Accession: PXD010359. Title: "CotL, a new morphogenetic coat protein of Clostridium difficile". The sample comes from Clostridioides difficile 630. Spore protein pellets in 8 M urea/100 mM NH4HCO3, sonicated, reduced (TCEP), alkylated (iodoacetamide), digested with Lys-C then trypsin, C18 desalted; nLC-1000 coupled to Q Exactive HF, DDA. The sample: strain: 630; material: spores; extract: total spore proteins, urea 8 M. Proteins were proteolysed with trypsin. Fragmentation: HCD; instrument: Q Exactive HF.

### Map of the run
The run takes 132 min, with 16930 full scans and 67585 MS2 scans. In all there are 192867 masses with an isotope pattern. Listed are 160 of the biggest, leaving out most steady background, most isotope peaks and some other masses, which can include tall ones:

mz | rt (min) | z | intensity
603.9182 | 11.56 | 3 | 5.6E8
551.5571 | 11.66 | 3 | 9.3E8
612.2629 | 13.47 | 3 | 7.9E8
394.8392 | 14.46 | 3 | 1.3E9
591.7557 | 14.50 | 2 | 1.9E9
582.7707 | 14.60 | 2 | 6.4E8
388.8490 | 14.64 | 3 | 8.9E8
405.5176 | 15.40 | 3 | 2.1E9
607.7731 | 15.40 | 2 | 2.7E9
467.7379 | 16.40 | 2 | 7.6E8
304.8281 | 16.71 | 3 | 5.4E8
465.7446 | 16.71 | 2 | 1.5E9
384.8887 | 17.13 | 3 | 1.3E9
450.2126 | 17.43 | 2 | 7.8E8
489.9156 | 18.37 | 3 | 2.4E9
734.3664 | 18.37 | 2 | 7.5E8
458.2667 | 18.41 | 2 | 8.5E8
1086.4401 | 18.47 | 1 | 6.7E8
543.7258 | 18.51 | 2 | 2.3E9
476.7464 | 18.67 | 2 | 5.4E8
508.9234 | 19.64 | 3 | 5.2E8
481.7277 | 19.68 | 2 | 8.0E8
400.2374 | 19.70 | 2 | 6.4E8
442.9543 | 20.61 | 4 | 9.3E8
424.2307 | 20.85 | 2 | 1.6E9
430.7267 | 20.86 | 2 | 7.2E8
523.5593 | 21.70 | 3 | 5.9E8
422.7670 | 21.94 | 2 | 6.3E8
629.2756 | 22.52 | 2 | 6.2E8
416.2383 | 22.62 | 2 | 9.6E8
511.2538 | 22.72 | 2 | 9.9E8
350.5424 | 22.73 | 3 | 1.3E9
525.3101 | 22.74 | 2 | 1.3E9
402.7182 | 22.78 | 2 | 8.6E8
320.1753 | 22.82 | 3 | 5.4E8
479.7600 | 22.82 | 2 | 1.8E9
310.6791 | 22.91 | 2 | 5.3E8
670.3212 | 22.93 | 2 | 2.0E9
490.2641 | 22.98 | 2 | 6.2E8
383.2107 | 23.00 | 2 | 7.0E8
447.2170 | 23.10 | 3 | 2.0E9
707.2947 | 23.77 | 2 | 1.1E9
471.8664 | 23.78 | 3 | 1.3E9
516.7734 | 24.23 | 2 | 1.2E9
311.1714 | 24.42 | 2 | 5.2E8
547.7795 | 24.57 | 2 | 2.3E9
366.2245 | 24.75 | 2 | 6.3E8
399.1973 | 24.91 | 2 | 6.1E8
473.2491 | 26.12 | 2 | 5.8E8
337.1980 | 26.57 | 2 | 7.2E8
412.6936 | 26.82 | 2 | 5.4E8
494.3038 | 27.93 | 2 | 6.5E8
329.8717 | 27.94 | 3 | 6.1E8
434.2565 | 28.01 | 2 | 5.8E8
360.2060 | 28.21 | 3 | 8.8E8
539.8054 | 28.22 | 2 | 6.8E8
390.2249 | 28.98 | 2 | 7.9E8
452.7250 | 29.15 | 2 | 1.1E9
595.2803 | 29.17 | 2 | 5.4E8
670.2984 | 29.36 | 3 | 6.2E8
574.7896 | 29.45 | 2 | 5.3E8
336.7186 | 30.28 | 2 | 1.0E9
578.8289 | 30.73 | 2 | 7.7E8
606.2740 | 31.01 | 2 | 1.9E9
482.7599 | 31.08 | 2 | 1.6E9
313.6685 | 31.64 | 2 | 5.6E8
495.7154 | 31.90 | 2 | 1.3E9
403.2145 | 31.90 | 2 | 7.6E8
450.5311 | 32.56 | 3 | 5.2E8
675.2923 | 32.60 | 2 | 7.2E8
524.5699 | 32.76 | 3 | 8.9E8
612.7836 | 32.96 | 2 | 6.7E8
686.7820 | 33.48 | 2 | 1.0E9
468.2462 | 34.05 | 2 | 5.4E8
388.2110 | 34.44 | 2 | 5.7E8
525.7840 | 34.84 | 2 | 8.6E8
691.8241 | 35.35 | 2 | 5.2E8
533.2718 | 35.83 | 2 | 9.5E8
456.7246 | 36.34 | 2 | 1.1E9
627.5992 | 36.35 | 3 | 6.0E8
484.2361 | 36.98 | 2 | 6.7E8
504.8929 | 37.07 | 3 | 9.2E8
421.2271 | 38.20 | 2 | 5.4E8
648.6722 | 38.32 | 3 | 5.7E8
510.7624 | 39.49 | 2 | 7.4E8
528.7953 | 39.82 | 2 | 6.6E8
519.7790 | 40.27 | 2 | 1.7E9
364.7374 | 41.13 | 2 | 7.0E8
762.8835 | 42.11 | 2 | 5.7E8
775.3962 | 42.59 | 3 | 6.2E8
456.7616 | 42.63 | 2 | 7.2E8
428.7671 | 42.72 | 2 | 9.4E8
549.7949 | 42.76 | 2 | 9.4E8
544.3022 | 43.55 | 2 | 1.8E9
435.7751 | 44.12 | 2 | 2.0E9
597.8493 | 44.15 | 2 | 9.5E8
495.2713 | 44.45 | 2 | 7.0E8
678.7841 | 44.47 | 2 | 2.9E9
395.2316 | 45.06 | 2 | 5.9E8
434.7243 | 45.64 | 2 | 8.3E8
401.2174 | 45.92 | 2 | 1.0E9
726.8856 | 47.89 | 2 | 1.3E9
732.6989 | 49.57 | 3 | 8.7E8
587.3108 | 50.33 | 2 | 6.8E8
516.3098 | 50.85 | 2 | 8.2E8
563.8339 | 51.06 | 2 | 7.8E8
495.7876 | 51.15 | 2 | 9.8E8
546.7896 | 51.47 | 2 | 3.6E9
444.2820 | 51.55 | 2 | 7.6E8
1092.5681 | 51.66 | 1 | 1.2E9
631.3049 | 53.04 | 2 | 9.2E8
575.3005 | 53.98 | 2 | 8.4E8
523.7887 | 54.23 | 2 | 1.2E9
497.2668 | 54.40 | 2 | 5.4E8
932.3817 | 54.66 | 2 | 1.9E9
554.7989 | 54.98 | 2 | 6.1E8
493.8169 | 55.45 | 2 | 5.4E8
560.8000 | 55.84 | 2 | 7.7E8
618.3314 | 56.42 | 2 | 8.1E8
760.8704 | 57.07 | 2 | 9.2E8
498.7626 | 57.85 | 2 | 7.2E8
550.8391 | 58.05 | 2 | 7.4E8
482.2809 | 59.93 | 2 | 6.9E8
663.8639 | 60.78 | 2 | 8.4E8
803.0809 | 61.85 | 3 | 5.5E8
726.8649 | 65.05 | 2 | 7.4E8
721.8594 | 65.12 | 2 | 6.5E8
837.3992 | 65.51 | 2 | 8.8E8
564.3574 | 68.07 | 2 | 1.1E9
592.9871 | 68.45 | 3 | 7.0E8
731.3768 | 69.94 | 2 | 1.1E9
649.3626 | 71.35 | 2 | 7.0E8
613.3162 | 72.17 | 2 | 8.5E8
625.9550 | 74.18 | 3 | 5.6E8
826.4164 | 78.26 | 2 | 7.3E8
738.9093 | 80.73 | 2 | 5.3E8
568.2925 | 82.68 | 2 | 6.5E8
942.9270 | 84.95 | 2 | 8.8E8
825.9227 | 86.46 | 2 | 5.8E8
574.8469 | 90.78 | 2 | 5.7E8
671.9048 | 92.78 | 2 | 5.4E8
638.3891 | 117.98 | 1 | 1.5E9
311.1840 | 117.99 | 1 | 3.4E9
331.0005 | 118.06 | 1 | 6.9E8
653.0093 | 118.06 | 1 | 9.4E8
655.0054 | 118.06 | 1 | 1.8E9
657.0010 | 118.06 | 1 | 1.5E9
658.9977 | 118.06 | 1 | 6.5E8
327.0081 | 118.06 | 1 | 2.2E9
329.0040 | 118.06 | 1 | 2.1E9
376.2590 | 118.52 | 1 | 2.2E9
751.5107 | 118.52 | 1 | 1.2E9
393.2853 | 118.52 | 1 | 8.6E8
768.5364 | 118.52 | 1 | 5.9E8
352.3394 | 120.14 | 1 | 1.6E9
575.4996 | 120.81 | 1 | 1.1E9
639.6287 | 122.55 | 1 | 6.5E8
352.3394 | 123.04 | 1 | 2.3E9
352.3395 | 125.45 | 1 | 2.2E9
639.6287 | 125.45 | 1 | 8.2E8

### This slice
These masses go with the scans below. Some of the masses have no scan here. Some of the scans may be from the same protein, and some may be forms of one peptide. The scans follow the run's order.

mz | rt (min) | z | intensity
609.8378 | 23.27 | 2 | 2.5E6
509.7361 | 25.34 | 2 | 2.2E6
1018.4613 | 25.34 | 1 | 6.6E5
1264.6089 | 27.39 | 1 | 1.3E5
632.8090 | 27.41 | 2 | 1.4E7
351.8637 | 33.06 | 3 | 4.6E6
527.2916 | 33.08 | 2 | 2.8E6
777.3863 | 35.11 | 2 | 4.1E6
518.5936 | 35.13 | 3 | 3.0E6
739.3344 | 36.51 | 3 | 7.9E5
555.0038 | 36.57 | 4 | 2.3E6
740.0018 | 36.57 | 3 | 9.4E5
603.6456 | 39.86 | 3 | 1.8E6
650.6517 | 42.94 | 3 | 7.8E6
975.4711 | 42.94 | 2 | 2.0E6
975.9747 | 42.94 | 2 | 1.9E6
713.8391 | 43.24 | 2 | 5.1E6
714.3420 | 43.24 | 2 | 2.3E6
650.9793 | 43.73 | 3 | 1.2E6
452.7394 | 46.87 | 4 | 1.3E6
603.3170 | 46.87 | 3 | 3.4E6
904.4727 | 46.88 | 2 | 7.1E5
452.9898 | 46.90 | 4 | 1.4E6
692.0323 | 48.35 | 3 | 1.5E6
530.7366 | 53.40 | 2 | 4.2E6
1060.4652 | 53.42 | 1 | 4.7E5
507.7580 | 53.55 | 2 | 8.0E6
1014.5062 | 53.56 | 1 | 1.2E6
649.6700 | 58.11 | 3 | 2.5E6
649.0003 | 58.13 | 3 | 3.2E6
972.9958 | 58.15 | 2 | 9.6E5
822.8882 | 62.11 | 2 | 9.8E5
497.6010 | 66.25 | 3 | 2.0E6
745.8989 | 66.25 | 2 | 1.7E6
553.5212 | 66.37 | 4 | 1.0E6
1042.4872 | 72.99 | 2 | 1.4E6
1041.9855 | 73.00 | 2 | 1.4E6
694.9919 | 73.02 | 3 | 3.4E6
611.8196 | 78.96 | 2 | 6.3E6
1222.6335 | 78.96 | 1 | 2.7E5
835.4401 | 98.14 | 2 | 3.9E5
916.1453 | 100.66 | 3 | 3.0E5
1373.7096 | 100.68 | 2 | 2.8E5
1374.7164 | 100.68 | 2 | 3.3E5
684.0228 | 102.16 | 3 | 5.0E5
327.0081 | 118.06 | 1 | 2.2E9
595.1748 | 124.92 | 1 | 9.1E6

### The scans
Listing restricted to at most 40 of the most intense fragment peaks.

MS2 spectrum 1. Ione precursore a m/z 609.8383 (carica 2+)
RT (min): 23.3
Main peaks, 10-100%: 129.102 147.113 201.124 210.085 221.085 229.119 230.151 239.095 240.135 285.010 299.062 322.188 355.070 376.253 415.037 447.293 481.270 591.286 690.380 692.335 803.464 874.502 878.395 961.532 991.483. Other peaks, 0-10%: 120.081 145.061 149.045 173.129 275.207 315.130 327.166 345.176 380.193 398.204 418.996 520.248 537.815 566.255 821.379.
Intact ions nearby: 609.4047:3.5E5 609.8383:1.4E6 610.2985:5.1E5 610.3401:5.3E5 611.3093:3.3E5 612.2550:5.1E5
Proposed peptides: {"GSISAINEATKK": "very strong, 99%"}
Protein: Sporulation stage II, protein E (CD630_26850, Q183C1)
Peak assignments:
m/z 147.113: y1
m/z 275.207: y2
m/z 376.253: y3
m/z 447.293: y4
m/z 690.380: y6
m/z 803.464: y7
m/z 874.502: y8
m/z 961.532: y9
m/z 481.270: y9++
m/z 537.815: y10++
m/z 145.061: b2
m/z 345.176: b4
m/z 129.102: y1-H2O
m/z 240.135: b3-H2O
m/z 327.166: b4-H2O
m/z 398.204: b5-H2O
m/z 230.151: a3
m/z 173.129: SI-CO internal
m/z 201.124: SI internal
m/z 315.130: NEA internal

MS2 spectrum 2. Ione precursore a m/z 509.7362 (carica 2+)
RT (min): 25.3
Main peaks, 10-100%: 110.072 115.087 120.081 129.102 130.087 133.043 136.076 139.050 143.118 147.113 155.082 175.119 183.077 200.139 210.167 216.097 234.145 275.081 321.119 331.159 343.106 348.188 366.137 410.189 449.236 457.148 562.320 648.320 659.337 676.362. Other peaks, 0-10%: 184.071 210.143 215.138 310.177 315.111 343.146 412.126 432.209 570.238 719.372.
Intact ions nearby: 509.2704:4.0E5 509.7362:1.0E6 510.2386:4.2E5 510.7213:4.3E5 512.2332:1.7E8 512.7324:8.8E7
Proposed peptides: {"(-17.03)-QAC(+57.02)NITNSK": "very strong, 99%"}
Protein: Sporulation stage II, protein E (CD630_26850, Q183C1)
Peak assignments:
m/z 147.113: y1
m/z 234.145: y2
m/z 348.188: y3
m/z 449.236: y4
m/z 562.320: y5
m/z 676.362: y6
m/z 183.077: b2
m/z 343.106: b3
m/z 457.148: b4
m/z 570.238: b5
m/z 129.102: y1-H2O
m/z 130.087: y1-NH3
m/z 331.159: y3-NH3
m/z 432.209: y4-NH3
m/z 659.337: y6-NH3
m/z 410.189: y7-NH3++
m/z 155.082: a2
m/z 315.111: a3
m/z 215.138: IT internal
m/z 216.097: TN internal
m/z 275.081: C(+57.02)N internal
m/z 133.043: C(cam) immonium

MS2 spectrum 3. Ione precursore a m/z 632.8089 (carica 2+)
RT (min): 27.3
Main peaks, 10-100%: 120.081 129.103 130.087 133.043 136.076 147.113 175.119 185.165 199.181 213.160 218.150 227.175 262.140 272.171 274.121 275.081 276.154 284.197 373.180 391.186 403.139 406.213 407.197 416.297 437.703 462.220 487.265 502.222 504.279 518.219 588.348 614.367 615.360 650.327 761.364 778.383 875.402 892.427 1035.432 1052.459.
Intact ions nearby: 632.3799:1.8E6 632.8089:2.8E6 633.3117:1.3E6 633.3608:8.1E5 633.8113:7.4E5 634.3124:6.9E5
Proposed peptides: {"VLC(+57.02)NQYNTPR": "very strong, 99%"}
Protein: Sporulation stage II, protein E (CD630_26850, Q183C1)
Peak assignments:
m/z 175.119: y1
m/z 272.171: y2
m/z 487.265: y4
m/z 650.327: y5
m/z 778.383: y6
m/z 892.427: y7
m/z 1052.459: y8
m/z 213.160: b2
m/z 761.364: y6-NH3
m/z 875.402: y7-NH3
m/z 1035.432: y8-NH3
m/z 518.219: y8-NH3++
m/z 185.165: a2
m/z 274.121: LC(+57.02) internal
m/z 275.081: C(+57.02)N internal
m/z 403.139: C(+57.02)NQ internal
m/z 133.043: C(cam) immonium
m/z 136.076: Y immonium

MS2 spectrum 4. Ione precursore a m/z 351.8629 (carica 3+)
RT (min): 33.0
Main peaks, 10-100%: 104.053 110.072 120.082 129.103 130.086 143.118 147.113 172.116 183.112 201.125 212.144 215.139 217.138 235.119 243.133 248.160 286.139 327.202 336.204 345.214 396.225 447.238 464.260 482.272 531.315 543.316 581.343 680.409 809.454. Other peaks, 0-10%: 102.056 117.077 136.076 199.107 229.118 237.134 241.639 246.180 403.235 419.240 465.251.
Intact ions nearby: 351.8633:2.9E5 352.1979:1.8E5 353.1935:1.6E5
Proposed peptides: {"MLEVVHPTK": "very strong, 99%"}
Protein: Sporulation stage II, protein E (CD630_26850, Q183C1)
Peak assignments:
m/z 147.113: y1
m/z 248.160: y2
m/z 345.214: y3
m/z 482.272: y4
m/z 241.639: y4++
m/z 581.343: y5
m/z 680.409: y6
m/z 809.454: y7
m/z 129.103: y1-H2O
m/z 130.086: y1-NH3
m/z 327.202: y3-H2O
m/z 464.260: y4-H2O
m/z 465.251: y4-NH3
m/z 396.225: y7-H2O++
m/z 217.138: a2
m/z 199.107: PT internal
m/z 201.125: EV-CO internal
m/z 215.139: LE-CO internal
m/z 229.118: EV internal
m/z 235.119: HP internal
m/z 237.134: VH internal
m/z 243.133: LE internal
m/z 336.204: VVH internal
m/z 102.056: E immonium
m/z 104.053: M immonium
m/z 110.072: H immonium

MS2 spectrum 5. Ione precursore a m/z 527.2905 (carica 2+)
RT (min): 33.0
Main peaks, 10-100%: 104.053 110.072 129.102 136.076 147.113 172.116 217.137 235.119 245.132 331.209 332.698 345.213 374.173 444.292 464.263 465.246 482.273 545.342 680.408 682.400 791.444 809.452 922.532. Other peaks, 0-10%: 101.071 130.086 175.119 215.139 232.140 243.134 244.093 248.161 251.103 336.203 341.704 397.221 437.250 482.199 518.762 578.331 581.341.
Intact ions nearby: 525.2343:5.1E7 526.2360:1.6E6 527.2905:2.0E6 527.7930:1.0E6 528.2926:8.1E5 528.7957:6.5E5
The same neutral mass as scan 4, at another charge and at about the same time. Recurring here: scan 4's y1, y2, y3, y4, y5, y6 and y7.
Proposed peptides: {"MLEVVHPTK": "very strong, 99%"}
Protein: Sporulation stage II, protein E (CD630_26850, Q183C1)
Peak assignments:
m/z 147.113: y1
m/z 248.161: y2
m/z 345.213: y3
m/z 482.273: y4
m/z 581.341: y5
m/z 680.408: y6
m/z 809.452: y7
m/z 922.532: y8
m/z 245.132: b2
m/z 374.173: b3
m/z 129.102: y1-H2O
m/z 130.086: y1-NH3
m/z 464.263: y4-H2O
m/z 465.246: y4-NH3
m/z 791.444: y7-H2O
m/z 217.137: a2
m/z 215.139: LE-CO internal
m/z 235.119: HP internal
m/z 243.134: LE internal
m/z 336.203: VVH internal
m/z 104.053: M immonium
m/z 110.072: H immonium

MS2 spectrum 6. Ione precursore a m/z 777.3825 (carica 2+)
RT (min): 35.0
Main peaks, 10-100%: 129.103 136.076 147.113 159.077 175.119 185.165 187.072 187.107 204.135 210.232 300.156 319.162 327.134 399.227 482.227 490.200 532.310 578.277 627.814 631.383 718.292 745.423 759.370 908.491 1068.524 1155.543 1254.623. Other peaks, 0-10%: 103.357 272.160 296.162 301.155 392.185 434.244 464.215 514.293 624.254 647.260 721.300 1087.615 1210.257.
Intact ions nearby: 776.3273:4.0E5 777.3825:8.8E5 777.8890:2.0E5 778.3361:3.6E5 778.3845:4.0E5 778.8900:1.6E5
Proposed peptides: {"DAIVSC(+57.02)YNVEQKK": "very strong, 99%"}
Protein: Sporulation stage II, protein E (CD630_26850, Q183C1)
Peak assignments:
m/z 147.113: y1
m/z 532.310: y4
m/z 631.383: y5
m/z 745.423: y6
m/z 908.491: y7
m/z 1068.524: y8
m/z 1155.543: y9
m/z 578.277: y9++
m/z 1254.623: y10
m/z 627.814: y10++
m/z 187.072: b2
m/z 300.156: b3
m/z 399.227: b4
m/z 129.103: y1-H2O
m/z 514.293: y4-H2O
m/z 159.077: a2
m/z 272.160: a3
m/z 187.107: VS internal
m/z 136.076: Y immonium

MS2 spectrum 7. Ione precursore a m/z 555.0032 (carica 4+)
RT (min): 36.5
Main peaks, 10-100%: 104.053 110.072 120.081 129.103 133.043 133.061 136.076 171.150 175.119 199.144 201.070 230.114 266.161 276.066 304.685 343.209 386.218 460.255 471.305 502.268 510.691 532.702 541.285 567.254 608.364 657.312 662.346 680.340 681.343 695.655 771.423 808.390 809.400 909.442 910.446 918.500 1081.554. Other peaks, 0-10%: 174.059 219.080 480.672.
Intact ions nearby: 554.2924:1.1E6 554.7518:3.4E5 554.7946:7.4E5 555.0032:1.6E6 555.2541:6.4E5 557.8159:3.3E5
Proposed peptides: {"MDC(+57.02)NDEKELYFYHKPAR with an M+1 precursor": "very strong, 98%"}
Protein: Sporulation stage II, protein E (CD630_26850, Q183C1)
Peak assignments:
m/z 175.119: y1
m/z 343.209: y3
m/z 471.305: y4
m/z 608.364: y5
m/z 304.685: y5++
m/z 771.423: y6
m/z 386.218: y6++
m/z 918.500: y7
m/z 1081.554: y8
m/z 541.285: y8++
m/z 662.346: y10++
m/z 657.312: y15+++
m/z 695.655: y16+++
m/z 219.080: a2
m/z 266.161: HK internal
m/z 276.066: DC(+57.02) internal
m/z 104.053: M immonium
m/z 110.072: H immonium
m/z 120.081: F immonium
m/z 133.043: C(cam) immonium
m/z 136.076: Y immonium

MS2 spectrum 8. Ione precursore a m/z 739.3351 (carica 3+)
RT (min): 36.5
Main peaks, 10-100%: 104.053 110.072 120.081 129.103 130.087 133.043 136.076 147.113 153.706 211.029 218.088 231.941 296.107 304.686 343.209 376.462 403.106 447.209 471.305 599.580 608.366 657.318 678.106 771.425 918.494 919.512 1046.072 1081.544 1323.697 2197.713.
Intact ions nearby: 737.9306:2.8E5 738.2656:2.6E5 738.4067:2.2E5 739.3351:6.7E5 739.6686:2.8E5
Proposed peptides: {"MDC(+57.02)NDEKELYFYHKPAR": "strong, 90%"}
Protein: Sporulation stage II, protein E (CD630_26850, Q183C1)
Peak assignments:
m/z 343.209: y3
m/z 471.305: y4
m/z 608.366: y5
m/z 304.686: y5++
m/z 771.425: y6
m/z 918.494: y7
m/z 1081.544: y8
m/z 1323.697: y10
m/z 657.318: y15+++
m/z 104.053: M immonium
m/z 110.072: H immonium
m/z 120.081: F immonium
m/z 133.043: C(cam) immonium
m/z 136.076: Y immonium

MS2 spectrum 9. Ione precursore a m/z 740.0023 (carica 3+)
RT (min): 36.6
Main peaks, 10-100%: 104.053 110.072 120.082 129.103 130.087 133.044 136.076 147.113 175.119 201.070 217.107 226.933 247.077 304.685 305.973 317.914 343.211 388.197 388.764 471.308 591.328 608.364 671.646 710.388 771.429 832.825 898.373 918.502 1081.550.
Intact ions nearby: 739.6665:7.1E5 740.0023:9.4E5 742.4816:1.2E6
Proposed peptides: {"MDC(+57.02)NDEKELYFYHKPAR with an M+2 precursor": "very strong, 98%"}
Protein: Sporulation stage II, protein E (CD630_26850, Q183C1)
Peak assignments:
m/z 175.119: y1
m/z 343.211: y3
m/z 471.308: y4
m/z 608.364: y5
m/z 304.685: y5++
m/z 771.429: y6
m/z 918.502: y7
m/z 1081.550: y8
m/z 247.077: b2
m/z 591.328: y5-NH3
m/z 104.053: M immonium
m/z 110.072: H immonium
m/z 120.082: F immonium
m/z 133.044: C(cam) immonium
m/z 136.076: Y immonium

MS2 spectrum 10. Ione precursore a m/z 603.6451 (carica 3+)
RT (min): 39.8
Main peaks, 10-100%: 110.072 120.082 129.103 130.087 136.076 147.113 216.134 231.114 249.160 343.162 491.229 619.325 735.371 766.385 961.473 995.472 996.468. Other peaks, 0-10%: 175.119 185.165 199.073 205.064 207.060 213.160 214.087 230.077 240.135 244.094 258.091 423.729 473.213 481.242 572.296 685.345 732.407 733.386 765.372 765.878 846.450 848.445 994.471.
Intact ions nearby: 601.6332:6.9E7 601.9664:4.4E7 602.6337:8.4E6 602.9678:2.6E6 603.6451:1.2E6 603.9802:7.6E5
Proposed peptides: {"KESLGGYLN(+0.98)NLKPC(+57.02)SK": "very strong, 98%"}
Protein: Sporulation stage II, protein E (CD630_26850, Q183C1)
Peak assignments:
m/z 147.113: y1
m/z 491.229: y4
m/z 619.325: y5
m/z 732.407: y6
m/z 846.450: y7
m/z 423.729: y7++
m/z 961.473: y8
m/z 481.242: y8++
m/z 572.296: b6
m/z 735.371: b7
m/z 848.445: b8
m/z 129.103: y1-H2O
m/z 130.087: y1-NH3
m/z 216.134: y2-H2O
m/z 473.213: y4-H2O
m/z 240.135: b2-H2O
m/z 230.077: N(+0.98)N internal
m/z 258.091: PC(+57.02) internal
m/z 343.162: LN(+0.98)N internal
m/z 136.076: Y immonium

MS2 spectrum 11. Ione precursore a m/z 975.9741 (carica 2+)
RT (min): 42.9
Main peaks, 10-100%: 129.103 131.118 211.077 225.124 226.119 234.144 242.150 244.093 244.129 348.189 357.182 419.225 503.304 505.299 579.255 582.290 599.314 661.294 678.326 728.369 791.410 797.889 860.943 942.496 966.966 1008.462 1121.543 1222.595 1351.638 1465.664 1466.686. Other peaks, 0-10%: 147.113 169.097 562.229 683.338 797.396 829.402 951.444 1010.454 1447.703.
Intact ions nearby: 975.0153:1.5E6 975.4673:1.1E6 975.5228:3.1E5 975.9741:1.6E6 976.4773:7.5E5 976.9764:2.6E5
Proposed peptides: {"LQDKNETIGC(+57.02)IVC(+57.02)ANSK with an M+1 precursor": "very strong, 99%"}
Protein: Sporulation stage II, protein E (CD630_26850, Q183C1)
Peak assignments:
m/z 147.113: y1
m/z 234.144: y2
m/z 348.189: y3
m/z 419.225: y4
m/z 579.255: y5
m/z 678.326: y6
m/z 791.410: y7
m/z 951.444: y8
m/z 1008.462: y9
m/z 1121.543: y10
m/z 1222.595: y11
m/z 1351.638: y12
m/z 1465.664: y13
m/z 797.396: y14++
m/z 242.150: b2
m/z 357.182: b3
m/z 599.314: b5
m/z 728.369: b6
m/z 829.402: b7
m/z 942.496: b8
m/z 129.103: y1-H2O
m/z 562.229: y5-NH3
m/z 661.294: y6-NH3
m/z 225.124: b2-NH3
m/z 582.290: b5-NH3
m/z 966.966: precursor-NH3++
m/z 244.093: QD internal
m/z 244.129: DK internal

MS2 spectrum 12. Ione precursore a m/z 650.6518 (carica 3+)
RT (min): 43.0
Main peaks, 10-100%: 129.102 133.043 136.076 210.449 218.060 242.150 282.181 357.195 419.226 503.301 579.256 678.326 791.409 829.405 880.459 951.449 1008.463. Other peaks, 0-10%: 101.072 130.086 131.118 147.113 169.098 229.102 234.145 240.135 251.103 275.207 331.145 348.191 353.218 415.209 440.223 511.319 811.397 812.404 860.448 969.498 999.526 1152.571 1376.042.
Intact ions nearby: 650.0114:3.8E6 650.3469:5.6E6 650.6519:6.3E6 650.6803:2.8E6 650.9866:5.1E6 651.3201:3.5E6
Proposed peptides: {"LQDKNETIGC(+57.02)IVC(+57.02)ANSK": "very strong, 99%"}
Protein: Sporulation stage II, protein E (CD630_26850, Q183C1)
Peak assignments:
m/z 147.113: y1
m/z 234.145: y2
m/z 348.191: y3
m/z 419.226: y4
m/z 579.256: y5
m/z 678.326: y6
m/z 791.409: y7
m/z 951.449: y8
m/z 1008.463: y9
m/z 242.150: b2
m/z 829.405: b7
m/z 415.209: b7++
m/z 999.526: b9
m/z 129.102: y1-H2O
m/z 130.086: y1-NH3
m/z 811.397: b7-H2O
m/z 218.060: GC(+57.02) internal
m/z 331.145: IGC(+57.02) internal
m/z 101.072: Q immonium
m/z 133.043: C(cam) immonium
m/z 812.404: b7-H2O 13C

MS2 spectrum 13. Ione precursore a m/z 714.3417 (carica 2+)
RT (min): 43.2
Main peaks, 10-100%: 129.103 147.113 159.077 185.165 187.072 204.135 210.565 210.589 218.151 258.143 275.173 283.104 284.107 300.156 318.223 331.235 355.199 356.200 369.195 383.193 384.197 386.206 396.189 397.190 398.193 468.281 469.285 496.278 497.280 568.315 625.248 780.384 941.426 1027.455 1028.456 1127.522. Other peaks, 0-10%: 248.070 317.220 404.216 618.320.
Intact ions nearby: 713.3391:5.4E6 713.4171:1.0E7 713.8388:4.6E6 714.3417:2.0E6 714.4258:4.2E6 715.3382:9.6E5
Proposed peptides: {"DAIVSC(+57.02)YNVEQK with an M+2 precursor": "very strong, 99%"}
Protein: Sporulation stage II, protein E (CD630_26850, Q183C1)
Peak assignments:
m/z 147.113: y1
m/z 275.173: y2
m/z 404.216: y3
m/z 780.384: y6
m/z 1027.455: y8
m/z 187.072: b2
m/z 300.156: b3
m/z 129.103: y1-H2O
m/z 258.143: y2-NH3
m/z 386.206: y3-H2O
m/z 159.077: a2
m/z 1028.456: y8 13C

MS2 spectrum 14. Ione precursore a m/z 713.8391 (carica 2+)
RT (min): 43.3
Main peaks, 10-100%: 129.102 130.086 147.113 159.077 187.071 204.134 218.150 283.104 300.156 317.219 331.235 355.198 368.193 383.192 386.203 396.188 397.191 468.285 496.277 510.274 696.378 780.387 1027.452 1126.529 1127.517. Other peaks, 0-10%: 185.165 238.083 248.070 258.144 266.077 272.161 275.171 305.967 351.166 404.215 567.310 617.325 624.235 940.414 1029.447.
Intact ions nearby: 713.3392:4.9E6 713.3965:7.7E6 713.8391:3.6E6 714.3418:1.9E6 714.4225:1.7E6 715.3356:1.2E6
Proposed peptides: {"DAIVSC(+57.02)YNVEQK with an M+1 precursor": "very strong, 99%"}
Protein: Sporulation stage II, protein E (CD630_26850, Q183C1)
Peak assignments:
m/z 147.113: y1
m/z 275.171: y2
m/z 404.215: y3
m/z 617.325: y5
m/z 780.387: y6
m/z 940.414: y7
m/z 1027.452: y8
m/z 1126.529: y9
m/z 187.071: b2
m/z 300.156: b3
m/z 129.102: y1-H2O
m/z 130.086: y1-NH3
m/z 258.144: y2-NH3
m/z 386.203: y3-H2O
m/z 159.077: a2
m/z 272.161: a3

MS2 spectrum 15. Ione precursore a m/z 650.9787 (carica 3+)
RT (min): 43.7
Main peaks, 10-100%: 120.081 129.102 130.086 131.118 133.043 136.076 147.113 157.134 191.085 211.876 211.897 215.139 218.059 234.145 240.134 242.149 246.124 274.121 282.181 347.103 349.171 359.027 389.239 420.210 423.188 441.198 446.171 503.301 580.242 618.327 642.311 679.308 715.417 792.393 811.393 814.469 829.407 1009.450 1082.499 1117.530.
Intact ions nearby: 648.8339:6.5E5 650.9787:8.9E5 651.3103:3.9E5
Compared with scan 12, this peptide measures about 0.98 Da heavier. Shared peaks include that scan's b2, b7, y1 and y2. Shifted by that mass: that scan's y3 to 349.171, y4 to 420.210, y5 to 580.242, y6 to 679.308, y7 to 792.393.
Proposed peptides: {"LQDKNETIGC(+57.02)IVC(+57.02)AN(+0.98)SK": "very strong, 99%"}
Protein: Sporulation stage II, protein E (CD630_26850, Q183C1)
Peak assignments:
m/z 147.113: y1
m/z 234.145: y2
m/z 349.171: y3
m/z 420.210: y4
m/z 580.242: y5
m/z 679.308: y6
m/z 792.393: y7
m/z 1009.450: y9
m/z 242.149: b2
m/z 829.407: b7
m/z 129.102: y1-H2O
m/z 130.086: y1-NH3
m/z 811.393: b7-H2O
m/z 347.103: C(+57.02)AN(+0.98) internal
m/z 446.171: VC(+57.02)AN(+0.98) internal
m/z 133.043: C(cam) immonium

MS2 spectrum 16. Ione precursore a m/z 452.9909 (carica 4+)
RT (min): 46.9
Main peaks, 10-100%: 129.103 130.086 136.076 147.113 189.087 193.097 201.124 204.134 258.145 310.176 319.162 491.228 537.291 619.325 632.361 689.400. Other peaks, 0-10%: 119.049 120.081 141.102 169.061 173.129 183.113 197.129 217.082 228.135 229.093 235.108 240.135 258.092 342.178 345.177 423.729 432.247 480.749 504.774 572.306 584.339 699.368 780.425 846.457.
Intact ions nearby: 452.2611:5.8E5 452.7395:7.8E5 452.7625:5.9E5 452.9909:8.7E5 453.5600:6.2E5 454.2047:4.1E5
Proposed peptides: {"KESLGGYLNNLKPC(+57.02)SK with an M+1 precursor": "very strong, 99%"}
Protein: Sporulation stage II, protein E (CD630_26850, Q183C1)
Peak assignments:
m/z 147.113: y1
m/z 491.228: y4
m/z 619.325: y5
m/z 846.457: y7
m/z 423.729: y7++
m/z 480.749: y8++
m/z 537.291: y9++
m/z 258.145: b2
m/z 345.177: b3
m/z 572.306: b6
m/z 129.103: y1-H2O
m/z 130.086: y1-NH3
m/z 240.135: b2-H2O
m/z 699.368: b13-NH3++
m/z 173.129: SL-CO internal
m/z 183.113: SL-H2O internal
m/z 189.087: ES-CO internal
m/z 201.124: SL internal
m/z 217.082: ES internal
m/z 228.135: LN internal
m/z 229.093: NN internal
m/z 258.092: PC(+57.02) internal
m/z 342.178: LNN internal
m/z 136.076: Y immonium

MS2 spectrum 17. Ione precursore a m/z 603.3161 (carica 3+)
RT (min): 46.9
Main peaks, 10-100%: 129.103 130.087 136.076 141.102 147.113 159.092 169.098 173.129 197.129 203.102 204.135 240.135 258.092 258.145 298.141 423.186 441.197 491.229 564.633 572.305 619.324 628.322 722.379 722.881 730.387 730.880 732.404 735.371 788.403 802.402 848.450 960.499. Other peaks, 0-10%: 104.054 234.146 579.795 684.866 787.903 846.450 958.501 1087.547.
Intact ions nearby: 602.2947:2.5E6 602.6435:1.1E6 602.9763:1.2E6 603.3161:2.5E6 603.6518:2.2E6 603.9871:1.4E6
Against scan 10, this peptide measures about 0.99 Da lighter. Recurring here: scan 10's b6, b7, b8, y1, y4, y5, y6 and y7. Moved by the same mass: that scan's y8 to 960.499.
Proposed peptides: {"KESLGGYLNNLKPC(+57.02)SK": "very strong, 99%"}
Protein: Sporulation stage II, protein E (CD630_26850, Q183C1)
Peak assignments:
m/z 147.113: y1
m/z 234.146: y2
m/z 491.229: y4
m/z 619.324: y5
m/z 732.404: y6
m/z 846.450: y7
m/z 960.499: y8
m/z 258.145: b2
m/z 572.305: b6
m/z 735.371: b7
m/z 848.450: b8
m/z 787.903: b14++
m/z 129.103: y1-H2O
m/z 130.087: y1-NH3
m/z 240.135: b2-H2O
m/z 258.092: PC(+57.02) internal
m/z 136.076: Y immonium

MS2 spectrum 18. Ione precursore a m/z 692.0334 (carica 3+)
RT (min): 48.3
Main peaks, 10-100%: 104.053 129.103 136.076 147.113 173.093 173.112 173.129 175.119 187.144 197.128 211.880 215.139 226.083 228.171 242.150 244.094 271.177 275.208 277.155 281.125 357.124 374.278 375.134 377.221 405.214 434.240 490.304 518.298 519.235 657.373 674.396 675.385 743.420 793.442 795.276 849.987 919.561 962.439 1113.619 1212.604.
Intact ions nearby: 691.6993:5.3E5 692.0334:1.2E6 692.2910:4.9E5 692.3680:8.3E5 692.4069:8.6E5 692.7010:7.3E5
Proposed peptides: {"ENMITVSNAGHYSPVVVKK with an M+1 precursor": "strong, 90%"}
Protein: Sporulation stage II, protein E (CD630_26850, Q183C1)
Peak assignments:
m/z 147.113: y1
m/z 275.208: y2
m/z 374.278: y3
m/z 919.561: y8
m/z 793.442: y15++
m/z 849.987: y16++
m/z 244.094: b2
m/z 375.134: b3
m/z 129.103: y1-H2O
m/z 226.083: b2-H2O
m/z 357.124: b3-H2O
m/z 104.053: M immonium
m/z 136.076: Y immonium

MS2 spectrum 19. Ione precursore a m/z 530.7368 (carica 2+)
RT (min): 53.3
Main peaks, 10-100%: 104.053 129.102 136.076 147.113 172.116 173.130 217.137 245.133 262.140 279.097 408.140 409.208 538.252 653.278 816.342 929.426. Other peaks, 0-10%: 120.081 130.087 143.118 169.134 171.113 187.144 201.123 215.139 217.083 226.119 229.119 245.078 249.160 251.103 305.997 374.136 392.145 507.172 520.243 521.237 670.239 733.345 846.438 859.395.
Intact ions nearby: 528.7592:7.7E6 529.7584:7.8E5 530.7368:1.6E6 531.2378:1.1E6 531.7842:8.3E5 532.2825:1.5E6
Proposed peptides: {"MLYDEFDK": "very strong, 99%"}
Protein: Sporulation stage II, protein E (CD630_26850, Q183C1)
Peak assignments:
m/z 147.113: y1
m/z 262.140: y2
m/z 409.208: y3
m/z 538.252: y4
m/z 653.278: y5
m/z 816.342: y6
m/z 929.426: y7
m/z 245.133: b2
m/z 129.102: y1-H2O
m/z 130.087: y1-NH3
m/z 520.243: y4-H2O
m/z 217.137: a2
m/z 217.083: DE-CO internal
m/z 245.078: DE internal
m/z 251.103: YD-CO internal
m/z 279.097: YD internal
m/z 374.136: DEF-H2O internal
m/z 392.145: DEF internal
m/z 408.140: YDE internal
m/z 507.172: DEFD internal
m/z 104.053: M immonium
m/z 120.081: F immonium
m/z 136.076: Y immonium

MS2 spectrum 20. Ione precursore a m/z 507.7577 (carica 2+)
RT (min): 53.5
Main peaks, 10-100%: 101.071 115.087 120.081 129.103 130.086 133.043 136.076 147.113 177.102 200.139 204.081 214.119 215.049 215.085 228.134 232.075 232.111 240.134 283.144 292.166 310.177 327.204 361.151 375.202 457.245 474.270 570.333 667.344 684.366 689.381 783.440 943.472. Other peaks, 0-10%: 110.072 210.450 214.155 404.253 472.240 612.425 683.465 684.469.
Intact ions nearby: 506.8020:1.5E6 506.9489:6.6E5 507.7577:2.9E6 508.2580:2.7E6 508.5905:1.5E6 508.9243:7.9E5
Proposed peptides: {"AC(+57.02)VNLFYK": "very strong, 99%"}
Protein: Sporulation stage II, protein E (CD630_26850, Q183C1)
Peak assignments:
m/z 147.113: y1
m/z 310.177: y2
m/z 457.245: y3
m/z 570.333: y4
m/z 684.366: y5
m/z 783.440: y6
m/z 943.472: y7
m/z 472.240: y7++
m/z 232.075: b2
m/z 129.103: y1-H2O
m/z 130.086: y1-NH3
m/z 292.166: y2-H2O
m/z 667.344: y5-NH3
m/z 204.081: a2
m/z 200.139: NL-CO internal
m/z 214.119: VN internal
m/z 228.134: NL internal
m/z 327.204: VNL internal
m/z 375.202: NLF internal
m/z 474.270: VNLF internal
m/z 120.081: F immonium
m/z 133.043: C(cam) immonium
m/z 136.076: Y immonium

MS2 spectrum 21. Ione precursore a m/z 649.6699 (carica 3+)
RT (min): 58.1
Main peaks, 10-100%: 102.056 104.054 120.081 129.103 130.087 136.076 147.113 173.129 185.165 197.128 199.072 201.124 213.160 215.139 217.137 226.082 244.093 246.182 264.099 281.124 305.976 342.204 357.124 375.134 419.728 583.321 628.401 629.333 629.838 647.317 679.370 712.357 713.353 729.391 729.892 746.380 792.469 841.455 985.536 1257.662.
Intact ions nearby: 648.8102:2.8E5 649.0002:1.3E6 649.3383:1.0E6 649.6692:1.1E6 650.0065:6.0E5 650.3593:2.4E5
Proposed peptides: {"ENMITVSNAGHYSPVVVK with an M+2 precursor": "very strong, 99%"}
Protein: Sporulation stage II, protein E (CD630_26850, Q183C1)
Peak assignments:
m/z 147.113: y1
m/z 246.182: y2
m/z 173.129: y3++
m/z 628.401: y6
m/z 1257.662: y12
m/z 629.333: y12++
m/z 729.391: y14++
m/z 244.093: b2
m/z 375.134: b3
m/z 129.103: y1-H2O
m/z 130.087: y1-NH3
m/z 226.082: b2-H2O
m/z 357.124: b3-H2O
m/z 102.056: a1
m/z 197.128: PV internal
m/z 201.124: TV internal
m/z 215.139: IT internal
m/z 104.054: M immonium
m/z 136.076: Y immonium
m/z 629.838: y12++ 13C
m/z 729.892: y14++ 13C

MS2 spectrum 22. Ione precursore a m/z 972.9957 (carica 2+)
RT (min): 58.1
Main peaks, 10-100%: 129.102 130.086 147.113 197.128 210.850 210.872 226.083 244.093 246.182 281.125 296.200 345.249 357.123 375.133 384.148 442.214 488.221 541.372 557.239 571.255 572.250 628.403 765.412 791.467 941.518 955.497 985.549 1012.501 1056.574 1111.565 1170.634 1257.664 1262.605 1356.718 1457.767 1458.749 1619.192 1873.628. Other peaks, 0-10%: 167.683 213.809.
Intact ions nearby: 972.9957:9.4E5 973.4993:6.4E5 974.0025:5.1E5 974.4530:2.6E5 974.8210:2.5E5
Proposed peptides: {"ENMITVSNAGHYSPVVVK": "very strong, 99%"}
Protein: Sporulation stage II, protein E (CD630_26850, Q183C1)
Peak assignments:
m/z 147.113: y1
m/z 246.182: y2
m/z 345.249: y3
m/z 541.372: y5
m/z 628.403: y6
m/z 791.467: y7
m/z 985.549: y9
m/z 1056.574: y10
m/z 1170.634: y11
m/z 1257.664: y12
m/z 1356.718: y13
m/z 1457.767: y14
m/z 244.093: b2
m/z 375.133: b3
m/z 488.221: b4
m/z 129.102: y1-H2O
m/z 130.086: y1-NH3
m/z 226.083: b2-H2O
m/z 357.123: b3-H2O
m/z 571.255: b5-H2O
m/z 197.128: PV internal

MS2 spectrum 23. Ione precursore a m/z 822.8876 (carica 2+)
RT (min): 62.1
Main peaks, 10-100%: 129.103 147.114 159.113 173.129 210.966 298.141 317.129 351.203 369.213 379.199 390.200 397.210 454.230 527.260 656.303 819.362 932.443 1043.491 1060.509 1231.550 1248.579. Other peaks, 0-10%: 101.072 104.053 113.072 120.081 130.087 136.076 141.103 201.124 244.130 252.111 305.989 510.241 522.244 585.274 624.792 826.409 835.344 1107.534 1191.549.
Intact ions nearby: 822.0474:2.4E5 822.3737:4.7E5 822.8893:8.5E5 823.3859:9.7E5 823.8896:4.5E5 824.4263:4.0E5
Proposed peptides: {"(-17.03)-QVSVGMQLYEHNEK": "very strong, 99%"}
Protein: Sporulation stage II, protein E (CD630_26850, Q183C1)
Peak assignments:
m/z 147.114: y1
m/z 390.200: y3
m/z 527.260: y4
m/z 656.303: y5
m/z 819.362: y6
m/z 932.443: y7
m/z 1060.509: y8
m/z 1191.549: y9
m/z 1248.579: y10
m/z 624.792: y10++
m/z 298.141: b3
m/z 397.210: b4
m/z 454.230: b5
m/z 585.274: b6
m/z 826.409: b8
m/z 129.103: y1-H2O
m/z 130.087: y1-NH3
m/z 1043.491: y8-NH3
m/z 522.244: y8-NH3++
m/z 1231.550: y10-NH3
m/z 379.199: b4-H2O
m/z 369.213: a4
m/z 244.130: SVG internal
m/z 252.111: HN internal
m/z 317.129: GMQ internal
m/z 101.072: Q immonium
m/z 104.053: M immonium
m/z 136.076: Y immonium

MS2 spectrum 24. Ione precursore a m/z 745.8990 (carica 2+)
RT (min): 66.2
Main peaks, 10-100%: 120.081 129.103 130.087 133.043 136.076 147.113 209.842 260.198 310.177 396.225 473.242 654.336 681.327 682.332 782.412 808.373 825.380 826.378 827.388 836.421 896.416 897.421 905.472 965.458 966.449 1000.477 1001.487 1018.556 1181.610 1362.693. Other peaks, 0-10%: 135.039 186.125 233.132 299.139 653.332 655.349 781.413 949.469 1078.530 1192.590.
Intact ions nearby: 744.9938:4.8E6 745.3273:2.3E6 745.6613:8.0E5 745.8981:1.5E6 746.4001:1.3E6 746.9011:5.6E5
Proposed peptides: {"KGINLESYIYYK": "very strong, 99%"}
Protein: Sporulation stage II, protein E (CD630_26850, Q183C1)
Peak assignments:
m/z 147.113: y1
m/z 310.177: y2
m/z 473.242: y3
m/z 836.421: y6
m/z 965.458: y7
m/z 1078.530: y8
m/z 1192.590: y9
m/z 653.332: y10++
m/z 1362.693: y11
m/z 186.125: b2
m/z 905.472: b8
m/z 1018.556: b9
m/z 1181.610: b10
m/z 129.103: y1-H2O
m/z 130.087: y1-NH3
m/z 396.225: b4-NH3
m/z 136.076: Y immonium

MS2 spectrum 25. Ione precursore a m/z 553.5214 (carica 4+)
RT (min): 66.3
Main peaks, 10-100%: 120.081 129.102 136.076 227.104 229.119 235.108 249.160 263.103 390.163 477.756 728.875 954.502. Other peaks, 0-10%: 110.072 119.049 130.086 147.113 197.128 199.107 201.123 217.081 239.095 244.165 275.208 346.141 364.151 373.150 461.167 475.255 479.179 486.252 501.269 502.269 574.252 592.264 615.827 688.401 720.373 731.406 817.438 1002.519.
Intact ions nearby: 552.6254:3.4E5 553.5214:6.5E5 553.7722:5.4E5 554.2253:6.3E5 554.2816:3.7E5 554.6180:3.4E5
Proposed peptides: {"IDFDTYPEYIHEAVNEKK": "very strong, 99%"}
Protein: Sporulation stage II, protein E (CD630_26850, Q183C1)
Peak assignments:
m/z 147.113: y1
m/z 275.208: y2
m/z 688.401: y6
m/z 817.438: y7
m/z 954.502: y8
m/z 477.756: y8++
m/z 615.827: y10++
m/z 728.875: y12++
m/z 486.252: y12+++
m/z 229.119: b2
m/z 592.264: b5
m/z 129.102: y1-H2O
m/z 130.086: y1-NH3
m/z 501.269: y4-NH3
m/z 574.252: b5-H2O
m/z 201.123: a2
m/z 199.107: PE-CO internal
m/z 217.081: DT internal
m/z 227.104: PE internal
m/z 235.108: DF-CO internal
m/z 263.103: DF internal
m/z 346.141: FDT-H2O internal
m/z 364.151: FDT internal
m/z 390.163: YPE internal
m/z 479.179: DFDT internal
m/z 110.072: H immonium
m/z 120.081: F immonium
m/z 136.076: Y immonium

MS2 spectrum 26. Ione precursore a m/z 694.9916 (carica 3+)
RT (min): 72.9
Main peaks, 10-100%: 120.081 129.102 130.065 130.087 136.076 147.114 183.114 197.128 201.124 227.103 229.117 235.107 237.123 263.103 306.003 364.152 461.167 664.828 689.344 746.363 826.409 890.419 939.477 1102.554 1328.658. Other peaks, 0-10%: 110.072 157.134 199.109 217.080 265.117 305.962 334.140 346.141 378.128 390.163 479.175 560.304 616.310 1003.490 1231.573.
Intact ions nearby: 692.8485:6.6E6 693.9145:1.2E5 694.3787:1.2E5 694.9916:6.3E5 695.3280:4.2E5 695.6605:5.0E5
Against scan 25, the neutral mass is about 128.10 Da lighter. Shared peaks include that scan's b2 and y1. Shifted by that mass, divided by the ion's charge: scan 25's y6 to 560.304 (y5 here), y7 to 689.344 (y6 here), y8 to 826.409 (y7 here), y12++ to 664.828 (y11++ here).
Proposed peptides: {"IDFDTYPEYIHEAVNEK": "very strong, 99%"}
Protein: Sporulation stage II, protein E (CD630_26850, Q183C1)
Peak assignments:
m/z 147.114: y1
m/z 560.304: y5
m/z 689.344: y6
m/z 826.409: y7
m/z 939.477: y8
m/z 1102.554: y9
m/z 1231.573: y10
m/z 616.310: y10++
m/z 1328.658: y11
m/z 664.828: y11++
m/z 746.363: y12++
m/z 229.117: b2
m/z 129.102: y1-H2O
m/z 130.087: y1-NH3
m/z 201.124: a2
m/z 199.109: PE-CO internal
m/z 227.103: PE internal
m/z 235.107: DF-CO internal
m/z 237.123: TY-CO internal
m/z 263.103: DF internal
m/z 265.117: TY internal
m/z 346.141: FDT-H2O internal
m/z 364.152: FDT internal
m/z 378.128: DFD internal
m/z 390.163: YPE internal
m/z 479.175: DFDT internal
m/z 110.072: H immonium
m/z 120.081: F immonium
m/z 136.076: Y immonium

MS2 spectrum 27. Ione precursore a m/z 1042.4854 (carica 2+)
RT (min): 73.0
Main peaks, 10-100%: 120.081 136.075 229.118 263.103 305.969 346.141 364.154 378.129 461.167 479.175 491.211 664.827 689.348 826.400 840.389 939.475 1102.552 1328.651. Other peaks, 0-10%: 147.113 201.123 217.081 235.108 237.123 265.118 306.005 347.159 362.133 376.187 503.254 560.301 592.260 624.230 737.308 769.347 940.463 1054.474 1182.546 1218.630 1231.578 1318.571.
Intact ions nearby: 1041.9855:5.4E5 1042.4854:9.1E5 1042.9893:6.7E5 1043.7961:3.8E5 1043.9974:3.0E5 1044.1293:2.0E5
Proposed peptides: {"IDFDTYPEYIHEAVNEK with an M+1 precursor": "very strong, 99%"}
Protein: Sporulation stage II, protein E (CD630_26850, Q183C1)
Peak assignments:
m/z 147.113: y1
m/z 560.301: y5
m/z 689.348: y6
m/z 826.400: y7
m/z 939.475: y8
m/z 1102.552: y9
m/z 1231.578: y10
m/z 1328.651: y11
m/z 664.827: y11++
m/z 229.118: b2
m/z 376.187: b3
m/z 491.211: b4
m/z 592.260: b5
m/z 737.308: b6-H2O
m/z 201.123: a2
m/z 217.081: DT internal
m/z 235.108: DF-CO internal
m/z 237.123: TY-CO internal
m/z 263.103: DF internal
m/z 265.118: TY internal
m/z 378.129: DFD internal
m/z 479.175: DFDT internal
m/z 769.347: PEYIHE internal
m/z 120.081: F immonium
m/z 136.075: Y immonium

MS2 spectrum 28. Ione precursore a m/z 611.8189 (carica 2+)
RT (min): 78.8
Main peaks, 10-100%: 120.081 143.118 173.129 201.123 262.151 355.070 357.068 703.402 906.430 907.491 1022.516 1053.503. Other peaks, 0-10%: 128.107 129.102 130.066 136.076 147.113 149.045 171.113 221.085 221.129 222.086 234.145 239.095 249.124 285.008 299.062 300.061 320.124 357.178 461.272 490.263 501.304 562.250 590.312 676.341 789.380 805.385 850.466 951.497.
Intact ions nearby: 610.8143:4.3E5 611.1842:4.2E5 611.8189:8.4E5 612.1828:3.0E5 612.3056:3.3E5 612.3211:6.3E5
Proposed peptides: {"SIDGFLENLSK": "very strong, 99%"}
Protein: Sporulation stage II, protein E (CD630_26850, Q183C1)
Peak assignments:
m/z 147.113: y1
m/z 234.145: y2
m/z 461.272: y4
m/z 590.312: y5
m/z 703.402: y6
m/z 850.466: y7
m/z 907.491: y8
m/z 1022.516: y9
m/z 201.123: b2
m/z 129.102: y1-H2O
m/z 173.129: a2
m/z 320.124: DGF internal
m/z 357.178: LEN internal
m/z 120.081: F immonium

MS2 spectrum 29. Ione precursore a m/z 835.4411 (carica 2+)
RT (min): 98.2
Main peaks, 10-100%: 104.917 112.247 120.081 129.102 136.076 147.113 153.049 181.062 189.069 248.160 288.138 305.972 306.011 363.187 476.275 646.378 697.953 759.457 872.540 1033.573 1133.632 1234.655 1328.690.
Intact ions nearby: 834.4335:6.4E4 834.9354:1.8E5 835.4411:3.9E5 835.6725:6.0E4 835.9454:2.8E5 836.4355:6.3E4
Proposed peptides: {"MGVFTTC(+57.02)LIGIIDTK with an M+1 precursor": "very strong, 99%"}
Protein: Sporulation stage II, protein E (CD630_26850, Q183C1)
Peak assignments:
m/z 147.113: y1
m/z 248.160: y2
m/z 363.187: y3
m/z 476.275: y4
m/z 646.378: y6
m/z 759.457: y7
m/z 872.540: y8
m/z 1133.632: y10
m/z 1234.655: y11
m/z 189.069: b2
m/z 288.138: b3
m/z 129.102: y1-H2O
m/z 120.081: F immonium

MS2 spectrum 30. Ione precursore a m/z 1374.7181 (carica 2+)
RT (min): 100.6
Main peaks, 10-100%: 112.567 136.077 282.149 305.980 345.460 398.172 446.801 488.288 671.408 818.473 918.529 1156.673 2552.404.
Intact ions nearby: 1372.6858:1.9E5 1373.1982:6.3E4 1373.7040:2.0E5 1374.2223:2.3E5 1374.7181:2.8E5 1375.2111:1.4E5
Proposed peptides: {"YAYLVC(+57.02)SQTLEYVPQIFPINSLK with an M+2 precursor": "weak, 60%", "something else": "weak, 40%"}
Protein: Sporulation stage II, protein E (CD630_26850, Q183C1), if the peptide is right
Peak assignments:
m/z 671.408: y6
m/z 818.473: y7
m/z 1156.673: y10
m/z 398.172: b3
m/z 136.077: Y immonium

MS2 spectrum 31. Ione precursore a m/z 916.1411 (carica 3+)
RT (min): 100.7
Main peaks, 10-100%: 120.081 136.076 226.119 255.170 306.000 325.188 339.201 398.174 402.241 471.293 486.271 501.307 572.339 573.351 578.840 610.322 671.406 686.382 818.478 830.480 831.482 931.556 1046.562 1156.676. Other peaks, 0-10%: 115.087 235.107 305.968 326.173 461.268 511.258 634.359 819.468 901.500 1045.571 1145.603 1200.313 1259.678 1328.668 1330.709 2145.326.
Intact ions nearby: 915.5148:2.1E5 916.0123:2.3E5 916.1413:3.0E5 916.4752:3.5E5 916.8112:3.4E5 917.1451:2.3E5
Proposed peptides: {"YAYLVC(+57.02)SQTLEYVPQIFPINSLK": "strong, 90%"}
Protein: Sporulation stage II, protein E (CD630_26850, Q183C1)
Peak assignments:
m/z 461.268: y4
m/z 671.406: y6
m/z 818.478: y7
m/z 931.556: y8
m/z 1156.676: y10
m/z 578.840: y10++
m/z 235.107: b2
m/z 398.174: b3
m/z 511.258: b4
m/z 610.322: b5
m/z 226.119: PQ internal
m/z 325.188: VPQ internal
m/z 339.201: PQI internal
m/z 471.293: IFPI internal
m/z 486.271: PQIF internal
m/z 120.081: F immonium
m/z 136.076: Y immonium

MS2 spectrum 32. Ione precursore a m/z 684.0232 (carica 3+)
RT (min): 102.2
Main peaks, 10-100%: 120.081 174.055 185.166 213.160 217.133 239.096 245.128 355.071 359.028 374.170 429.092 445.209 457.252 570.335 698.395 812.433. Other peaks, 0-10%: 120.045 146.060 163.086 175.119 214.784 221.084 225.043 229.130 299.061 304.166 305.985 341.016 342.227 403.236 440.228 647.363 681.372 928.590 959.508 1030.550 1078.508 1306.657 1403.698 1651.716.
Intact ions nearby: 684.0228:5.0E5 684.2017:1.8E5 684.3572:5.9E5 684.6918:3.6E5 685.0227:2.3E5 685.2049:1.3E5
Proposed peptides: no reliable match

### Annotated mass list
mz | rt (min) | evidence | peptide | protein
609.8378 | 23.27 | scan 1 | GSISAINEATKK | Sporulation stage II, protein E (Q183C1)
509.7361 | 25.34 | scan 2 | (-17.03)-QAC(+57.02)NITNSK | Sporulation stage II, protein E (Q183C1)
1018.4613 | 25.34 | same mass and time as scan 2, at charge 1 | (-17.03)-QAC(+57.02)NITNSK | Sporulation stage II, protein E (Q183C1)
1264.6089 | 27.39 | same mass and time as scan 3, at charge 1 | VLC(+57.02)NQYNTPR | Sporulation stage II, protein E (Q183C1)
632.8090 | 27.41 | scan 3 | VLC(+57.02)NQYNTPR | Sporulation stage II, protein E (Q183C1)
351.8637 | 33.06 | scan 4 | MLEVVHPTK | Sporulation stage II, protein E (Q183C1)
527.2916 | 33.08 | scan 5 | MLEVVHPTK | Sporulation stage II, protein E (Q183C1)
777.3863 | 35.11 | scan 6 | DAIVSC(+57.02)YNVEQKK | Sporulation stage II, protein E (Q183C1)
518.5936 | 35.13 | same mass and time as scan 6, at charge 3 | DAIVSC(+57.02)YNVEQKK | Sporulation stage II, protein E (Q183C1)
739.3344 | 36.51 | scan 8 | MDC(+57.02)NDEKELYFYHKPAR | Sporulation stage II, protein E (Q183C1)
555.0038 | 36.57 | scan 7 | MDC(+57.02)NDEKELYFYHKPAR with an M+1 precursor | Sporulation stage II, protein E (Q183C1)
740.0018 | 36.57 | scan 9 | MDC(+57.02)NDEKELYFYHKPAR with an M+2 precursor | Sporulation stage II, protein E (Q183C1)
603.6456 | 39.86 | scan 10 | KESLGGYLN(+0.98)NLKPC(+57.02)SK | Sporulation stage II, protein E (Q183C1)
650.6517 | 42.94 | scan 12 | LQDKNETIGC(+57.02)IVC(+57.02)ANSK | Sporulation stage II, protein E (Q183C1)
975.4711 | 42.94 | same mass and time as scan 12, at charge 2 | LQDKNETIGC(+57.02)IVC(+57.02)ANSK | Sporulation stage II, protein E (Q183C1)
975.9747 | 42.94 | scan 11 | LQDKNETIGC(+57.02)IVC(+57.02)ANSK with an M+1 precursor | Sporulation stage II, protein E (Q183C1)
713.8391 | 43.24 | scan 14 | DAIVSC(+57.02)YNVEQK with an M+1 precursor | Sporulation stage II, protein E (Q183C1)
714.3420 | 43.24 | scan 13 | DAIVSC(+57.02)YNVEQK with an M+2 precursor | Sporulation stage II, protein E (Q183C1)
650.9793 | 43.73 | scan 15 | LQDKNETIGC(+57.02)IVC(+57.02)AN(+0.98)SK | Sporulation stage II, protein E (Q183C1)
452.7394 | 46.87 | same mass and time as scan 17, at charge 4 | KESLGGYLNNLKPC(+57.02)SK | Sporulation stage II, protein E (Q183C1)
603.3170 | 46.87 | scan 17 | KESLGGYLNNLKPC(+57.02)SK | Sporulation stage II, protein E (Q183C1)
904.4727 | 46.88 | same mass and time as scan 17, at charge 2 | KESLGGYLNNLKPC(+57.02)SK | Sporulation stage II, protein E (Q183C1)
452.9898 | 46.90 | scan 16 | KESLGGYLNNLKPC(+57.02)SK with an M+1 precursor | Sporulation stage II, protein E (Q183C1)
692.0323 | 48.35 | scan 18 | ENMITVSNAGHYSPVVVKK with an M+1 precursor | Sporulation stage II, protein E (Q183C1)
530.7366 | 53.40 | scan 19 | MLYDEFDK | Sporulation stage II, protein E (Q183C1)
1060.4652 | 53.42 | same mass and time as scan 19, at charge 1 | MLYDEFDK | Sporulation stage II, protein E (Q183C1)
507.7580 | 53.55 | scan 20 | AC(+57.02)VNLFYK | Sporulation stage II, protein E (Q183C1)
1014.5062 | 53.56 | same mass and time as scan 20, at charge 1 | AC(+57.02)VNLFYK | Sporulation stage II, protein E (Q183C1)
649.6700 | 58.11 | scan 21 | ENMITVSNAGHYSPVVVK with an M+2 precursor | Sporulation stage II, protein E (Q183C1)
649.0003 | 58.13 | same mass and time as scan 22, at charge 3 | ENMITVSNAGHYSPVVVK | Sporulation stage II, protein E (Q183C1)
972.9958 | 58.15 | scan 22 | ENMITVSNAGHYSPVVVK | Sporulation stage II, protein E (Q183C1)
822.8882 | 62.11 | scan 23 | (-17.03)-QVSVGMQLYEHNEK | Sporulation stage II, protein E (Q183C1)
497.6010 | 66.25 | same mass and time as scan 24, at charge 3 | KGINLESYIYYK | Sporulation stage II, protein E (Q183C1)
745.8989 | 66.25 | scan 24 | KGINLESYIYYK | Sporulation stage II, protein E (Q183C1)
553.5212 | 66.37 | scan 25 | IDFDTYPEYIHEAVNEKK | Sporulation stage II, protein E (Q183C1)
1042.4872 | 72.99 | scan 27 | IDFDTYPEYIHEAVNEK with an M+1 precursor | Sporulation stage II, protein E (Q183C1)
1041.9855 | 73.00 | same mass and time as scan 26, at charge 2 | IDFDTYPEYIHEAVNEK | Sporulation stage II, protein E (Q183C1)
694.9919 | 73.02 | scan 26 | IDFDTYPEYIHEAVNEK | Sporulation stage II, protein E (Q183C1)
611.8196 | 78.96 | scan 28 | SIDGFLENLSK | Sporulation stage II, protein E (Q183C1)
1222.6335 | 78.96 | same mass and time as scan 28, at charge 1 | SIDGFLENLSK | Sporulation stage II, protein E (Q183C1)
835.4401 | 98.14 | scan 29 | MGVFTTC(+57.02)LIGIIDTK with an M+1 precursor | Sporulation stage II, protein E (Q183C1)
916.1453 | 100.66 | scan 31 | YAYLVC(+57.02)SQTLEYVPQIFPINSLK | Sporulation stage II, protein E (Q183C1)
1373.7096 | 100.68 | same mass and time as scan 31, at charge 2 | YAYLVC(+57.02)SQTLEYVPQIFPINSLK | Sporulation stage II, protein E (Q183C1)
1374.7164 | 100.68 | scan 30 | YAYLVC(+57.02)SQTLEYVPQIFPINSLK with an M+2 precursor (uncertain) | Sporulation stage II, protein E (Q183C1), if the peptide is right
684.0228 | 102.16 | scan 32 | not assigned | -
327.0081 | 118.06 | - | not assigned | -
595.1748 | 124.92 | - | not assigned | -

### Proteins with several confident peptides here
- Scans 1, 2, 3, 4, 5, 6, 7, 8, 9, 10, 11, 12, 13, 14, 15, 16, 17, 18, 19, 20, 21, 22, 23, 24, 25, 26, 27, 28, 29 and 31: 20 peptides of Sporulation stage II, protein E (CD630_26850, Q183C1). These scans cover residues 37-53, 58-80, 84-101, 191-202, 208-227, 240-252, 266-310, 326-339, 366-382, 426-435 and 444-485 of its 589 residues. Scan 30 may belong here too.